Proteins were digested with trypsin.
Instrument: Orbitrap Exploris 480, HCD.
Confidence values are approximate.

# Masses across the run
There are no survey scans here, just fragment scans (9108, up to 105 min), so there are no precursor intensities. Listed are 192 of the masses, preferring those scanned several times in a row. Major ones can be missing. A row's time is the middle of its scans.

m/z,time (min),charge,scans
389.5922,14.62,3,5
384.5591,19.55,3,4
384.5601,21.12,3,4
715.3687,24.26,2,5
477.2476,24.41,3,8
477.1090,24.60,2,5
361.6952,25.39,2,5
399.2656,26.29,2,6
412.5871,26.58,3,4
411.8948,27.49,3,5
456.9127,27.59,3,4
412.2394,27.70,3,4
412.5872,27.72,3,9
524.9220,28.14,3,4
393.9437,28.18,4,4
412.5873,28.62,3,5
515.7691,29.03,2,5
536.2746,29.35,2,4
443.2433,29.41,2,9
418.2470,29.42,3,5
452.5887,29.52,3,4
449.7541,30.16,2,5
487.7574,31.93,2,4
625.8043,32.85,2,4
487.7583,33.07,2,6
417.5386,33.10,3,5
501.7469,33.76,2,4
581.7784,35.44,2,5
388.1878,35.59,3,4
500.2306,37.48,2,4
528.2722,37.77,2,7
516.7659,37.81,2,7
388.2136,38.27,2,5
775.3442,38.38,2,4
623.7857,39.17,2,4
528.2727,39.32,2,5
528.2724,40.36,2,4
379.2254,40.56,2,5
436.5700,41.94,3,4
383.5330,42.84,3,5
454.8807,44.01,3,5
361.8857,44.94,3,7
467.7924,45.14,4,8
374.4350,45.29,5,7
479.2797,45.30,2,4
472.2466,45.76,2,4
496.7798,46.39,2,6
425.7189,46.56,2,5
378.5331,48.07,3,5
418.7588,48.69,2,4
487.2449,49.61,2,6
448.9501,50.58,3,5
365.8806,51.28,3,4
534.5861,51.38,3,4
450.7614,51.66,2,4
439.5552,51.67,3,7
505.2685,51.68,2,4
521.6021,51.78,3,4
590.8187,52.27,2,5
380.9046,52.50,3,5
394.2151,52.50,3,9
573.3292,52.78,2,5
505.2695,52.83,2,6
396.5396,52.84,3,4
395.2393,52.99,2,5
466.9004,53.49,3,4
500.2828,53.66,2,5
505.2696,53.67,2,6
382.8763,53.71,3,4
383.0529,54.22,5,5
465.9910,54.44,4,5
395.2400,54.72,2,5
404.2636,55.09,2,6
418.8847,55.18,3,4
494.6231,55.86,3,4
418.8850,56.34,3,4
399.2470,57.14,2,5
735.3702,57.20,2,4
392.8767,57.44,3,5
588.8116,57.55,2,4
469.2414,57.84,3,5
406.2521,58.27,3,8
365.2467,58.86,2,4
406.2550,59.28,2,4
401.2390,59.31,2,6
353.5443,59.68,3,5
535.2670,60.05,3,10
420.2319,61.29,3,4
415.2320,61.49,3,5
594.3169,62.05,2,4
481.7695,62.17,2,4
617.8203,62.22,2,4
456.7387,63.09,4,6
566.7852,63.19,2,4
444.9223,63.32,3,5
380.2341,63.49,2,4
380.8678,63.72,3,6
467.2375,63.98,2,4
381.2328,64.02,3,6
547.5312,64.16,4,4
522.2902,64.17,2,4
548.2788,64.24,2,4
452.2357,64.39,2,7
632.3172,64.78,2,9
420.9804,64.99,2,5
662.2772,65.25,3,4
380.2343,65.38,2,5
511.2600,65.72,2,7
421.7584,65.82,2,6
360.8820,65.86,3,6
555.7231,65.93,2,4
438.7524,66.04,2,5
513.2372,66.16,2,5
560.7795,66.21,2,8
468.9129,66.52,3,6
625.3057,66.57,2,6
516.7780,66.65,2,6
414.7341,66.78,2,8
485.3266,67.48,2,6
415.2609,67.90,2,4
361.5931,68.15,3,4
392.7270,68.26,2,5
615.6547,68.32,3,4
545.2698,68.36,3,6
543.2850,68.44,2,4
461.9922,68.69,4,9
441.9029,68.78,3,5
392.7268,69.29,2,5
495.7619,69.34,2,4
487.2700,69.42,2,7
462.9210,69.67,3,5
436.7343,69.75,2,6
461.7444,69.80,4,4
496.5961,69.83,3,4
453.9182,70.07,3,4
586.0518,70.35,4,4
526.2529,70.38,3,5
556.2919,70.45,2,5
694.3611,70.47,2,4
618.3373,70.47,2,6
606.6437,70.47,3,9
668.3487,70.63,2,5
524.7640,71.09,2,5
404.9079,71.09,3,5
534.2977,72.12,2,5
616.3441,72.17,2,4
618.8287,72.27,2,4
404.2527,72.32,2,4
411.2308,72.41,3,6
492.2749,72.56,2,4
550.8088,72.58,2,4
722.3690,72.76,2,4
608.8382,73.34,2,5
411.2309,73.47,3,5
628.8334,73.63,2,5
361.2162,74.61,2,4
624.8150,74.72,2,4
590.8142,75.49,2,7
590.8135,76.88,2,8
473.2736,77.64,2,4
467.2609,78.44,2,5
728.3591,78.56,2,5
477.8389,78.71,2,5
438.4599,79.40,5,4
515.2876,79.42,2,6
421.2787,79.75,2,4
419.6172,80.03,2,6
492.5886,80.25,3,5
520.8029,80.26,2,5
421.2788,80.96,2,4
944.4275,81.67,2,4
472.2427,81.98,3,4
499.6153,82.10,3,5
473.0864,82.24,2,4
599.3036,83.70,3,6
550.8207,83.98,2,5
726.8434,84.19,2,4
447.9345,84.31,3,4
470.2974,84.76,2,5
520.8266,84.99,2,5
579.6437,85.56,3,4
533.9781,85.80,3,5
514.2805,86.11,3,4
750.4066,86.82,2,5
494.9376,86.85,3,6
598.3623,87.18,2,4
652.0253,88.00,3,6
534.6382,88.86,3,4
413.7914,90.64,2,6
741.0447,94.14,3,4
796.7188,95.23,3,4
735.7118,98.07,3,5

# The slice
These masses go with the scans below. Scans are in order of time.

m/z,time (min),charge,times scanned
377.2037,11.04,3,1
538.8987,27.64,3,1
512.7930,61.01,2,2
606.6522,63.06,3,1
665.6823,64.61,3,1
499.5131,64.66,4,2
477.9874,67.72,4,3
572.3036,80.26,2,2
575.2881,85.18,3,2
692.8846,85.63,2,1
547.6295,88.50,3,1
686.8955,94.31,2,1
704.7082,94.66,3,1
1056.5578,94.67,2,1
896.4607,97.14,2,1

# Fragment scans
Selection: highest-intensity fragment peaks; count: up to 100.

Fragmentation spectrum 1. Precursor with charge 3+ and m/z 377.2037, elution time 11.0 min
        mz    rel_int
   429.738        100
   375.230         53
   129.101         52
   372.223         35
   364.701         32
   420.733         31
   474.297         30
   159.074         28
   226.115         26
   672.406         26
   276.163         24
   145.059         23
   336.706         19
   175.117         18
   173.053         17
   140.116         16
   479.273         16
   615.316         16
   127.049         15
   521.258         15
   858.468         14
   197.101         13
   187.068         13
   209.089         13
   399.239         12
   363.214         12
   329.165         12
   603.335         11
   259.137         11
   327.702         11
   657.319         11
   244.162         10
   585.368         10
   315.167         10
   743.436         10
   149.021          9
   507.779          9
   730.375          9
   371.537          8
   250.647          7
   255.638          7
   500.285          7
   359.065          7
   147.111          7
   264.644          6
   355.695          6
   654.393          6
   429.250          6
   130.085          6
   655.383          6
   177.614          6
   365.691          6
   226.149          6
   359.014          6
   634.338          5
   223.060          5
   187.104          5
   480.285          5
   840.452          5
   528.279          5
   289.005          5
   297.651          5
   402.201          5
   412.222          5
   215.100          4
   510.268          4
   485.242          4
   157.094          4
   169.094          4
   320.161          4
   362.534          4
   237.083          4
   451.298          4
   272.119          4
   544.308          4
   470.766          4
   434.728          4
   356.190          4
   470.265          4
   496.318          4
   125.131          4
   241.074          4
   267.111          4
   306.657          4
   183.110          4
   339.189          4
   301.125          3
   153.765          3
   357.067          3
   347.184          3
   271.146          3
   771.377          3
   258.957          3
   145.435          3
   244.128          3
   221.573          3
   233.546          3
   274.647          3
Proposed peptides:
  DGVDASGRKPK: 99%
Assignments: y1-H2O 129.101 | y1-NH3 130.085 | a2 145.059 | y1 147.111 | b2 173.053 | a3 244.128 | y2 244.162 | b3 272.119 | y6-H2O 2+ 327.702 | y6 2+ 336.706 | y7 2+ 372.223 | y8-H2O 2+ 420.733 | int SGRK 429.250 | y8 2+ 429.738 | y9-H2O 2+ 470.265 | y9-H2O 2+ isotope 470.766 | y9 2+ 479.273 | y10 2+ 507.779 | y6-H2O 654.393 | y6-NH3 655.383 | y6 672.406 | y7 743.436 | y8-H2O 840.452 | y8 858.468

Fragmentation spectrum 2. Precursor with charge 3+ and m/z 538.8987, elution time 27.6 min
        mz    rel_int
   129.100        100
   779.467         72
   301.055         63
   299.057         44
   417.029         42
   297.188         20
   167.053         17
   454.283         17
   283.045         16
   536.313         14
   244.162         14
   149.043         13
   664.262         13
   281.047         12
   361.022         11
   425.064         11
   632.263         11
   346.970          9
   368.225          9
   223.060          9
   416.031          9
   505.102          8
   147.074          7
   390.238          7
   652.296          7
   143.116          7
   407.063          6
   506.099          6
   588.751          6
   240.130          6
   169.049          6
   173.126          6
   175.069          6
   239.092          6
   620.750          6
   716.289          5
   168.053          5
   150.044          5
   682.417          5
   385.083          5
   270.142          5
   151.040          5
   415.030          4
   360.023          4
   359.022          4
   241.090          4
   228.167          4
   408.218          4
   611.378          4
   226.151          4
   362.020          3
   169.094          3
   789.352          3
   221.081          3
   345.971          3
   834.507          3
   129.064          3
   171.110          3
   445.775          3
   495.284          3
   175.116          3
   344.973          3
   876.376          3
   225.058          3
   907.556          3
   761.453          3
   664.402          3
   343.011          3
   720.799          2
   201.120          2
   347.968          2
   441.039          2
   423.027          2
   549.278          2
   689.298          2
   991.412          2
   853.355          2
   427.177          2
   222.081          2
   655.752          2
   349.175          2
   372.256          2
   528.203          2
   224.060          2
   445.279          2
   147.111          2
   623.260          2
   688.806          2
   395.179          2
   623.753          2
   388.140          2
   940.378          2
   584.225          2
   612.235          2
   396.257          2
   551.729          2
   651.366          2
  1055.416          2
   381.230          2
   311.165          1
Proposed peptides:
  SSLSGQDSHGM(+15.99)YSSR: 90%
Assignments: a2 147.074 | b2 175.069 | y1 175.116 | b3-H2O 270.142 | y3 349.175 | y7-CH4SO 2+ 395.179 | y7 2+ 427.177 | y9 2+ 528.203 | y11-CH4SO 2+ 588.751 | y11-NH3 2+ 612.235 | y11 2+ 620.750 | y12-CH4SO 2+ 632.263 | y6-CH4SO 652.296 | y12-NH3 2+ 655.752 | y12 2+ 664.262 | y6 716.289 | b14 2+ 720.799 | y7-CH4SO 789.352 | y7 853.355 | y8 940.378 | y9-CH4SO 991.412 | y9 1055.416

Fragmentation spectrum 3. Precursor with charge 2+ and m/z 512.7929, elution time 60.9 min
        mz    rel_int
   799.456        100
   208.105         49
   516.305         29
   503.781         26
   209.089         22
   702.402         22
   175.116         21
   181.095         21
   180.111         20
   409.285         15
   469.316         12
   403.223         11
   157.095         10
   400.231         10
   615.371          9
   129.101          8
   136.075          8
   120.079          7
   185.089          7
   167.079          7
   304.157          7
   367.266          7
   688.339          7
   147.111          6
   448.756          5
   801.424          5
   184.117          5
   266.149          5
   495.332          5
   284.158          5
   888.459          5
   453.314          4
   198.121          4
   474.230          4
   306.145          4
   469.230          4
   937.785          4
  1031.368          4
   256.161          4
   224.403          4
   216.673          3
Proposed peptides:
  QPPSVLVER: 99%
Assignments: int PS-CO 157.095 | int PS-H2O 167.079 | y1 175.116 | int PS 185.089 | a2 198.121 | b2-H2O 208.105 | b2-NH3 209.089 | int PSV 284.158 | y2 304.157 | y7 2+ 400.231 | y3 403.223 | y8 2+ 448.756 | precursor-H2O 2+ 503.781 | y4 516.305 | y5 615.371 | y6 702.402 | y7 799.456

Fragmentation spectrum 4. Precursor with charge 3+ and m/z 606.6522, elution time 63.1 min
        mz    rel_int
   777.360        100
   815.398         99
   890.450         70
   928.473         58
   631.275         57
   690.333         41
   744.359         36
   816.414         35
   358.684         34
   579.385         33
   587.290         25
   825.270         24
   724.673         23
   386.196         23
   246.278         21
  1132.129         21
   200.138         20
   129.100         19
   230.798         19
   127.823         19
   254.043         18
Proposed peptides:
  SSRGDQIAIISGTQEQK: 90%
Assignments: y1-H2O 129.100 | y3-H2O 386.196 | b6 631.275 | y6 690.333 | b7 744.359 | y7 777.360 | b8 815.398 | y8 890.450 | b9 928.473

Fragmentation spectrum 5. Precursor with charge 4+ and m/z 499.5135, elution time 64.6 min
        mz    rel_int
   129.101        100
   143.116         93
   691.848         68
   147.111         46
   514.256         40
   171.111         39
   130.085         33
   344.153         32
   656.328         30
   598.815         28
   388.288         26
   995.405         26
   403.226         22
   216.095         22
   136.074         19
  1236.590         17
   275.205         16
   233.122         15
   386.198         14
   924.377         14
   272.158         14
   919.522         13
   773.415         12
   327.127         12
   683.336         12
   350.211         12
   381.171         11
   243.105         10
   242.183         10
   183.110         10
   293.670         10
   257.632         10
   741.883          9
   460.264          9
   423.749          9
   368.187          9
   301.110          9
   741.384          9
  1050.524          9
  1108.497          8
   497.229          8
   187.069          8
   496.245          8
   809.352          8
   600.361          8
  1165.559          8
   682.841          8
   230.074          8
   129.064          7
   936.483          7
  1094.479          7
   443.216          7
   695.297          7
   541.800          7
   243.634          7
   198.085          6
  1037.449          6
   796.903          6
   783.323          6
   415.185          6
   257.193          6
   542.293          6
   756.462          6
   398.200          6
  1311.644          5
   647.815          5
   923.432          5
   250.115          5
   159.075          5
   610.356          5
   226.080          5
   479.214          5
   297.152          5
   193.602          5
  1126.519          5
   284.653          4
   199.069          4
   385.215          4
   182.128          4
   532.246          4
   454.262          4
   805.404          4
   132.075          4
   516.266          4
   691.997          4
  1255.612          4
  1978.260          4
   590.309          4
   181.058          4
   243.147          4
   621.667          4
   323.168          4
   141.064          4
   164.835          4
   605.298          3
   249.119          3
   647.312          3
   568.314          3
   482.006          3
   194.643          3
Proposed peptides:
  AVTNQVADNYYRPDLKK: 99%
Assignments: y1-H2O 129.101 | y1-NH3 130.085 | imm(Y) 136.074 | a2 143.116 | y1 147.111 | int AD-CO 159.075 | b2 171.111 | int AD 187.069 | y3 2+ 194.643 | int TN-H2O 198.085 | int TN 216.095 | int DN 230.074 | int LK 242.183 | int NQ 243.105 | y2-H2O 257.193 | b3 272.158 | y2 275.205 | int ADN 301.110 | int YY 327.127 | int TNQ 344.153 | b4-H2O 368.187 | b4 386.198 | y3 388.288 | int VTNQ 443.216 | int PDLK 454.262 | y7 2+ 460.264 | b5-H2O 496.245 | b5-NH3 497.229 | b5 514.256 | int YRPD 532.246 | y8 2+ 541.800 | y9-NH3 2+ 590.309 | y9 2+ 598.815 | y5 600.361 | y10-NH3 2+ 647.815 | y10 2+ 656.328 | y11-H2O 2+ 682.841 | y11-NH3 2+ 683.336 | y11 2+ 691.848 | y12 2+ 741.384 | y12 2+ isotope 741.883 | y6 756.462 | y13-NH3 2+ 796.903 | y13 2+ 805.404 | y7 919.522 | y10 1311.644

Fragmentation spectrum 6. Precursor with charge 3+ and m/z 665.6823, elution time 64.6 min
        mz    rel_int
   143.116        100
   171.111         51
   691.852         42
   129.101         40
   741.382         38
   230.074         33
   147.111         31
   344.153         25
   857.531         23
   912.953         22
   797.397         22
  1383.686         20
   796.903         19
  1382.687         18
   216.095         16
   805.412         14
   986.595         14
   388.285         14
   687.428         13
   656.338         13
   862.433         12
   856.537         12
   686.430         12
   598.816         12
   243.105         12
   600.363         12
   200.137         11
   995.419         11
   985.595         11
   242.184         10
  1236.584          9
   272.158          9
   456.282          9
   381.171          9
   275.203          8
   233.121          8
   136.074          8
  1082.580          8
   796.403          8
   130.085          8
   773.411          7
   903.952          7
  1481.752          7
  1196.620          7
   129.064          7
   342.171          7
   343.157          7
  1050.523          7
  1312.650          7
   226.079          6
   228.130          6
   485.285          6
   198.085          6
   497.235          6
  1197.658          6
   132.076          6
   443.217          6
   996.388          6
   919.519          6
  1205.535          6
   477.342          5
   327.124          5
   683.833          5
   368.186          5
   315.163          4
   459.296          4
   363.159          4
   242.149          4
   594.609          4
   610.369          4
Same neutral mass as scan 5, in a different charge state and at about the same time. Recurring here: scan 5's y3, y5, y7, y9 2+, y10 2+, y11 2+, y12 2+ and y13 2+.
Proposed peptides:
  AVTNQVADNYYRPDLKK: 99%
Assignments: y1-H2O 129.101 | y1-NH3 130.085 | imm(Y) 136.074 | a2 143.116 | y1 147.111 | b2 171.111 | int TN-H2O 198.085 | int QV-CO 200.137 | int TN 216.095 | int QV 228.130 | int DN 230.074 | int LK 242.184 | int NQ 243.105 | b3 272.158 | y2 275.203 | int VTN 315.163 | int NQV 342.171 | int TNQ 344.153 | b4-H2O 368.186 | y3 388.285 | int VTNQ 443.217 | b5-NH3 497.235 | y9 2+ 598.816 | y5 600.363 | y10 2+ 656.338 | y11 2+ 691.852 | y12 2+ 741.382 | y13-H2O 2+ 796.403 | y13-NH3 2+ 796.903 | y13 2+ 805.412 | y14 2+ 862.433 | y15-H2O 2+ 903.952 | y15 2+ 912.953 | y7 919.519 | y8 1082.580 | y9 1196.620 | y11 1382.687 | y11 isotope 1383.686 | y12 1481.752

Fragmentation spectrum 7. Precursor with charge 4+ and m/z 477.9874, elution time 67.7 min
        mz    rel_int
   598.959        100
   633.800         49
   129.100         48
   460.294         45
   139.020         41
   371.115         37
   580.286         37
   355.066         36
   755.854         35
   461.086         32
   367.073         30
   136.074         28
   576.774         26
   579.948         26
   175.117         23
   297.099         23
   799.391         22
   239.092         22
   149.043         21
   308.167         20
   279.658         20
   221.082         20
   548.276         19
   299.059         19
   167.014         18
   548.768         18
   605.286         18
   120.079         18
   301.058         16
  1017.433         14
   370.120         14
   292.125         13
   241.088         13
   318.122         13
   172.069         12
Proposed peptides:
  GGGARPFGGGGGYRDIVC(+57.02)R: 90%
Assignments: imm(F) 120.079 | imm(Y) 136.074 | b3 172.069 | y1 175.117 | y2-NH3 318.122 | int YRDI 548.276 | y10 2+ 576.774 | y16 3+ 579.948 | y16 3+ isotope 580.286 | y17 3+ 598.959 | y11 2+ 605.286 | y12 2+ 633.800 | y14 2+ 755.854

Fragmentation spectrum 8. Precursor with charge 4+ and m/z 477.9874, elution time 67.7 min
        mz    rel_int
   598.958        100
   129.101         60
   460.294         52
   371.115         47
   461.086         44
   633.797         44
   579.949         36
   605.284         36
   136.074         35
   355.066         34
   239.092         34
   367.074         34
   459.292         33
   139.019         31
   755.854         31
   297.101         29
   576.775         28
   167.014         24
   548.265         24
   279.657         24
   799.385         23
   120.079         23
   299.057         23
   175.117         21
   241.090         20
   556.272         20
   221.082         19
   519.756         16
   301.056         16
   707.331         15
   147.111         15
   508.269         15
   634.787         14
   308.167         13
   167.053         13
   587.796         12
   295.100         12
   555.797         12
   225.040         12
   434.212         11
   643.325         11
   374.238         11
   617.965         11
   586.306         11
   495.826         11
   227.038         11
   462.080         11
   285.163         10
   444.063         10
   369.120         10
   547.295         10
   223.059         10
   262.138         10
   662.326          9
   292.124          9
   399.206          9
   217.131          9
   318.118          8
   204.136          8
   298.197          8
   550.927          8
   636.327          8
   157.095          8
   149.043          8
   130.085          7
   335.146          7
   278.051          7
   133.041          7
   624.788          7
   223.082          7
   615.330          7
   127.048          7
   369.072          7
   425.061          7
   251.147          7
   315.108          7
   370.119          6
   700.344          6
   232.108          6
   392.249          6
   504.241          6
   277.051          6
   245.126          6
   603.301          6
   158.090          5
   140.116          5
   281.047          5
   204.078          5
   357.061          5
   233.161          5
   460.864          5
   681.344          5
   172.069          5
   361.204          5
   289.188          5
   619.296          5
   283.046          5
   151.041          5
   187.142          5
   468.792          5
The same precursor as scan 7 and at about the same time. The peaks in common include scan 7's b3, y1, y10 2+, y11 2+, y12 2+, y14 2+, y16 3+ and y17 3+.
Proposed peptides:
  GGGARPFGGGGGYRDIVC(+57.02)R: 99%
Assignments: imm(F) 120.079 | imm(C(cam)) 133.041 | imm(Y) 136.074 | y1-NH3 158.090 | b3 172.069 | y1 175.117 | int GAR 285.163 | y2-NH3 318.118 | y2 335.146 | b5 399.206 | y3 434.212 | y14 3+ 504.241 | y8 2+ 519.756 | y4 547.295 | y9 2+ 548.265 | y15 3+ 556.272 | y10 2+ 576.775 | y16 3+ 579.949 | y17 3+ 598.958 | y11 2+ 605.284 | a7 615.330 | y18 3+ 617.965 | y12-H2O 2+ 624.788 | y12 2+ 633.797 | b7 643.325 | y5 662.326 | b8 700.344 | y13 2+ 707.331 | y14 2+ 755.854

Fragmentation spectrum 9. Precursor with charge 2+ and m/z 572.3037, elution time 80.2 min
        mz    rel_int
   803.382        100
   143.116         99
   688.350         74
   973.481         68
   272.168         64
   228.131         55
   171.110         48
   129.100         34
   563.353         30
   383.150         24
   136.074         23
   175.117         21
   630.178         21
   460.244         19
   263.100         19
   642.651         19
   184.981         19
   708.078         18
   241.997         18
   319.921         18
Proposed peptides:
  GLGLDSSLEPR: 99%
Assignments: a2 143.116 | b2 171.110 | y1 175.117 | b3 228.131 | y2 272.168 | y6 688.350 | y7 803.382 | y9 973.481

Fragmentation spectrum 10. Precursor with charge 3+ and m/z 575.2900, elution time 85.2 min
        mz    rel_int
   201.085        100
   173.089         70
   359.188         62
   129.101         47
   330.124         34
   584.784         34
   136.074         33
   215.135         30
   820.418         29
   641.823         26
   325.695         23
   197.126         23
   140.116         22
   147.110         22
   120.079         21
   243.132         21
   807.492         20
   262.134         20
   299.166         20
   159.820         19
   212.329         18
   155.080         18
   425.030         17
Proposed peptides:
  AEEILGQYADKFPDK: 90%
Assignments: imm(F) 120.079 | y1-H2O 129.101 | imm(Y) 136.074 | y1 147.110 | a2 173.089 | b2 201.085 | int EI-CO 215.135 | int EI 243.132 | y2 262.134 | int LGQ 299.166 | b3 330.124 | y3 359.188 | y10 2+ 584.784 | y7 820.418

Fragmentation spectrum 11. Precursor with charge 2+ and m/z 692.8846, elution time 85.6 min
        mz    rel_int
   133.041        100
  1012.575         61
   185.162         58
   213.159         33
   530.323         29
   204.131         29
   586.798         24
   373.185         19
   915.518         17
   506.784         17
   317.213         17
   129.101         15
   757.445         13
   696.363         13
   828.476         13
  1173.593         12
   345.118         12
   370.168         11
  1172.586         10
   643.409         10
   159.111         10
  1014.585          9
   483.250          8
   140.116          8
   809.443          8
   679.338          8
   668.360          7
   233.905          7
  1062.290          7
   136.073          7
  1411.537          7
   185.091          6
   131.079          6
Proposed peptides:
  LVC(+57.02)PSANIGGVIGK: 99%
Assignments: y1-H2O 129.101 | imm(C(cam)) 133.041 | int PS 185.091 | a2 185.162 | y2 204.131 | b2 213.159 | y3 317.213 | int C(+57.02)PS 345.118 | int PSAN 370.168 | b3 373.185 | int PSANI 483.250 | y11 2+ 506.784 | y6 530.323 | y12 2+ 586.798 | y7 643.409 | y8 757.445 | y9 828.476 | y10 915.518 | y11 1012.575 | y12 1172.586 | y12 isotope 1173.593

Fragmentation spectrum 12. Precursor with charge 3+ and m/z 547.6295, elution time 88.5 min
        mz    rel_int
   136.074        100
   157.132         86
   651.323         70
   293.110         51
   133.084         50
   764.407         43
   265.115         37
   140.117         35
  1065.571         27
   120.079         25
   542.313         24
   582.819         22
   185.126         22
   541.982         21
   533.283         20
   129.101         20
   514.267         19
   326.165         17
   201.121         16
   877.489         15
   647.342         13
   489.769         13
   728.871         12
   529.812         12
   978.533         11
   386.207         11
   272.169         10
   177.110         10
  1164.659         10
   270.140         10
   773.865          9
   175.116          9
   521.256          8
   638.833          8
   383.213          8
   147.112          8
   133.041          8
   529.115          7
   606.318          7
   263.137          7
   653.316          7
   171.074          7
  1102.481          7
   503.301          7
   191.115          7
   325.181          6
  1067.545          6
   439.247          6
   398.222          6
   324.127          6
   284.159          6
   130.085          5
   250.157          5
Proposed peptides:
  ALYEVSTLLHQNPR: 99%
Assignments: imm(Y) 136.074 | a2 157.132 | y1 175.116 | b2 185.126 | int YE-CO 265.115 | y2 272.169 | int YE 293.110 | y5 2+ 326.165 | y3 386.207 | y7 2+ 439.247 | y8 2+ 489.769 | y4 514.267 | y9 2+ 533.283 | y10 2+ 582.819 | y11-NH3 2+ 638.833 | y11 2+ 647.342 | y5 651.323 | y12 2+ 728.871 | y6 764.407 | y7 877.489 | y8 978.533 | y9 1065.571

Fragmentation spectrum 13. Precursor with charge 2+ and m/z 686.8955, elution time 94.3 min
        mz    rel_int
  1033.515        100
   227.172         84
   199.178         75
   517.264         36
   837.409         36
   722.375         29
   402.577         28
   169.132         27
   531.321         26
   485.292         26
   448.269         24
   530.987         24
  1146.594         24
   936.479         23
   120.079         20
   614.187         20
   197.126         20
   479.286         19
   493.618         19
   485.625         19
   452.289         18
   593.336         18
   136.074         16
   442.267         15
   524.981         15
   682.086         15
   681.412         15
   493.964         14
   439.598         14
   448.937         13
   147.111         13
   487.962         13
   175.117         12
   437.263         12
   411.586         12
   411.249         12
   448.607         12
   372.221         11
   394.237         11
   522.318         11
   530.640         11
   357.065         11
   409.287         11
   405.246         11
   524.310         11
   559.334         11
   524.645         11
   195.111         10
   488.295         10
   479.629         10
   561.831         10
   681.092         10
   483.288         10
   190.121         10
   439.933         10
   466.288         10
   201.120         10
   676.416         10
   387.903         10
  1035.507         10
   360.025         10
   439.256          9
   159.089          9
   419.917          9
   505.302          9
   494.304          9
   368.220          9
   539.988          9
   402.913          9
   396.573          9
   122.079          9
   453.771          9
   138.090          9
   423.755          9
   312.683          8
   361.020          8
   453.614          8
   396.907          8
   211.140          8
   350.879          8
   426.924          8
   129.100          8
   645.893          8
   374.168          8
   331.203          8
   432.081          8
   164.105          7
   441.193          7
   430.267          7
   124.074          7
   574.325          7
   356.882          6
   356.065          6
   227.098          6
Proposed peptides:
  ILLPVDEYVVGR: 99%
Assignments: imm(Y) 136.074 | y1 175.117 | a2 199.178 | b2 227.172 | y3 331.203 | y4 430.267 | int PVDE 441.193 | y9 2+ 517.264 | y5 593.336 | y6 722.375 | y7 837.409 | y8 936.479 | y9 1033.515 | y10 1146.594

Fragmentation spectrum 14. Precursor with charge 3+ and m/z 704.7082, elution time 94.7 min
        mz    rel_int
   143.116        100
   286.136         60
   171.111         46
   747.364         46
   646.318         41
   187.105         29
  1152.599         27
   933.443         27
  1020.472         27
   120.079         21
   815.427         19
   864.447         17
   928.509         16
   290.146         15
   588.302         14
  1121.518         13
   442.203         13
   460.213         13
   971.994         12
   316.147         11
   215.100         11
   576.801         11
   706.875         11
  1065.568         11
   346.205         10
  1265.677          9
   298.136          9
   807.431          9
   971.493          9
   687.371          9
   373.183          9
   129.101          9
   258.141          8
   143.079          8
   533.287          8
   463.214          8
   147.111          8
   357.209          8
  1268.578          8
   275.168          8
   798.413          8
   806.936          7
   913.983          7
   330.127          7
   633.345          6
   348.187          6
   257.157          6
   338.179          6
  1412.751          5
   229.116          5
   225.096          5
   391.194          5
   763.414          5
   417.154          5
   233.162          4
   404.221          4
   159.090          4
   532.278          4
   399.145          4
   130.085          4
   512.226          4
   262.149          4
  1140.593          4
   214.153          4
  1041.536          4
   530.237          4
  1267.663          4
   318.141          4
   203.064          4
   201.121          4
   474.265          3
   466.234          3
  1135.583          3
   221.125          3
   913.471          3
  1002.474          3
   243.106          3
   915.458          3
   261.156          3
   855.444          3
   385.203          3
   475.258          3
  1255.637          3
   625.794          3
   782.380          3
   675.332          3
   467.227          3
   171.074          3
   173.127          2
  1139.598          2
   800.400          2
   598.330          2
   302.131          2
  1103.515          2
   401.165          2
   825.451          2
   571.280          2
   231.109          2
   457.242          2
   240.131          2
Proposed peptides:
  GLDVDSLFISHIQVNQAQK: 99%
Assignments: imm(F) 120.079 | y1-H2O 129.101 | y1-NH3 130.085 | a2 143.116 | y1 147.111 | b2 171.111 | int SL-CO 173.127 | int DV-CO 187.105 | int SL 201.121 | int DS 203.064 | int DV 215.100 | int SH 225.096 | int LD 229.116 | int LF-CO 233.162 | int NQ 243.106 | y2-H2O 257.157 | a3 258.141 | int LF 261.156 | y2 275.168 | b3 286.136 | int DSL-H2O 298.136 | int VDS 302.131 | int DSL 316.147 | int DVD 330.127 | int ISH 338.179 | y3 346.205 | int SLF 348.187 | a4 357.209 | b4 385.203 | int DVDS 417.154 | int DSLF 463.214 | int SHIQ 466.234 | y4 474.265 | y9 2+ 533.287 | y5-NH3 571.280 | y10 2+ 576.801 | y5 588.302 | y11 2+ 633.345 | y6 687.371 | y12 2+ 706.875 | y13 2+ 763.414 | y14 2+ 806.936 | y14 2+ isotope 807.431 | y7 815.427 | y15-H2O 2+ 855.444 | y15 2+ 864.447 | y16 2+ 913.983 | y8 928.509 | y17 2+ 971.493 | y17 2+ isotope 971.994 | y9 1065.568 | y10-NH3 1135.583 | y10 1152.599 | y11 1265.677 | y12 1412.751

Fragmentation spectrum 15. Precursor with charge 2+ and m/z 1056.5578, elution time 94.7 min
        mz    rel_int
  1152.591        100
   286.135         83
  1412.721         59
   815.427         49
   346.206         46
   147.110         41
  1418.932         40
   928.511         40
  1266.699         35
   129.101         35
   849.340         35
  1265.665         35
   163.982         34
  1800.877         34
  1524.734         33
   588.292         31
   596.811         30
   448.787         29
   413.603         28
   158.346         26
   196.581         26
Same neutral mass as scan 14, in a different charge state and at about the same time. Recurring here: that scan's y1, y3, y5, y7, y8, y10, y11 and y12.
Proposed peptides:
  GLDVDSLFISHIQVNQAQK: 90%
Assignments: y1-H2O 129.101 | y1 147.110 | b3 286.135 | y3 346.206 | y5 588.292 | y7 815.427 | y8 928.511 | y10 1152.591 | y11 1265.665 | y12 1412.721

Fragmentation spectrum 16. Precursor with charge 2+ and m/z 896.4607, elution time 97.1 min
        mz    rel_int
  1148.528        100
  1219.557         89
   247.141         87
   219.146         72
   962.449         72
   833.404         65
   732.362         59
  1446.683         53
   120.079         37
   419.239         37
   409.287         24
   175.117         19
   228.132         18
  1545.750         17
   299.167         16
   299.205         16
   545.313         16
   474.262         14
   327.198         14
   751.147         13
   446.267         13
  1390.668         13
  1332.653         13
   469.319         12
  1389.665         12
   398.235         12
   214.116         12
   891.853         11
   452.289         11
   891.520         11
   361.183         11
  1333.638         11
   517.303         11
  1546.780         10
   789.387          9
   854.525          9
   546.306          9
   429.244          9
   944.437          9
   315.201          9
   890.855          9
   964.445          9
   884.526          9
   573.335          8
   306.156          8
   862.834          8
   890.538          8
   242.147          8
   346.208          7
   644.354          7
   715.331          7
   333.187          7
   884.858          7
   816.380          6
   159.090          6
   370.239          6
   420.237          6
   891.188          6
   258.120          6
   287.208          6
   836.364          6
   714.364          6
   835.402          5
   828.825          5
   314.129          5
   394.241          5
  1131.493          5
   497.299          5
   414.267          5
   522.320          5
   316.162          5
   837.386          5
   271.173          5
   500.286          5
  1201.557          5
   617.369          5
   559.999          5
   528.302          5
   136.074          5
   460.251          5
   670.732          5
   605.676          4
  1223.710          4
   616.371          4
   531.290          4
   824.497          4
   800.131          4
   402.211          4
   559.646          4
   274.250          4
Proposed peptides:
  VFVGGLAWETPTDIMR: 99%
Assignments: imm(F) 120.079 | imm(W) 159.090 | y1 175.117 | int VGG 214.116 | a2 219.146 | int GGL 228.132 | int GLA 242.147 | b2 247.141 | int AW 258.120 | int GGLA 299.167 | y2 306.156 | int PTD 314.129 | int VGGL 327.198 | b3 346.208 | int FVGG 361.183 | y3-NH3 402.211 | y3 419.239 | b5 460.251 | b6 573.335 | y6-NH3 715.331 | y6 732.362 | y7-NH3 816.380 | y7 833.404 | y8-H2O 944.437 | y8 962.449 | y9-NH3 1131.493 | y9 1148.528 | y10-H2O 1201.557 | y10 1219.557 | y11 1332.653 | y12 1389.665 | y12 isotope 1390.668 | y13 1446.683 | y14 1545.750

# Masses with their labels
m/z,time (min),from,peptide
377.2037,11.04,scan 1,DGVDASGRKPK
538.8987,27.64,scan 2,SSLSGQDSHGM(+15.99)YSSR
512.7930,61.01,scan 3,QPPSVLVER
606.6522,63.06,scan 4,SSRGDQIAIISGTQEQK
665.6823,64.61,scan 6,AVTNQVADNYYRPDLKK
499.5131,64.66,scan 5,AVTNQVADNYYRPDLKK
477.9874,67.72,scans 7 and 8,GGGARPFGGGGGYRDIVC(+57.02)R
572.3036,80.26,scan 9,GLGLDSSLEPR
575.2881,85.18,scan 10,AEEILGQYADKFPDK
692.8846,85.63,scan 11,LVC(+57.02)PSANIGGVIGK
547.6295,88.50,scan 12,ALYEVSTLLHQNPR
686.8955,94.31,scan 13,ILLPVDEYVVGR
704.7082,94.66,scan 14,GLDVDSLFISHIQVNQAQK
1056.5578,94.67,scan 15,GLDVDSLFISHIQVNQAQK
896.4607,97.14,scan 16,VFVGGLAWETPTDIMR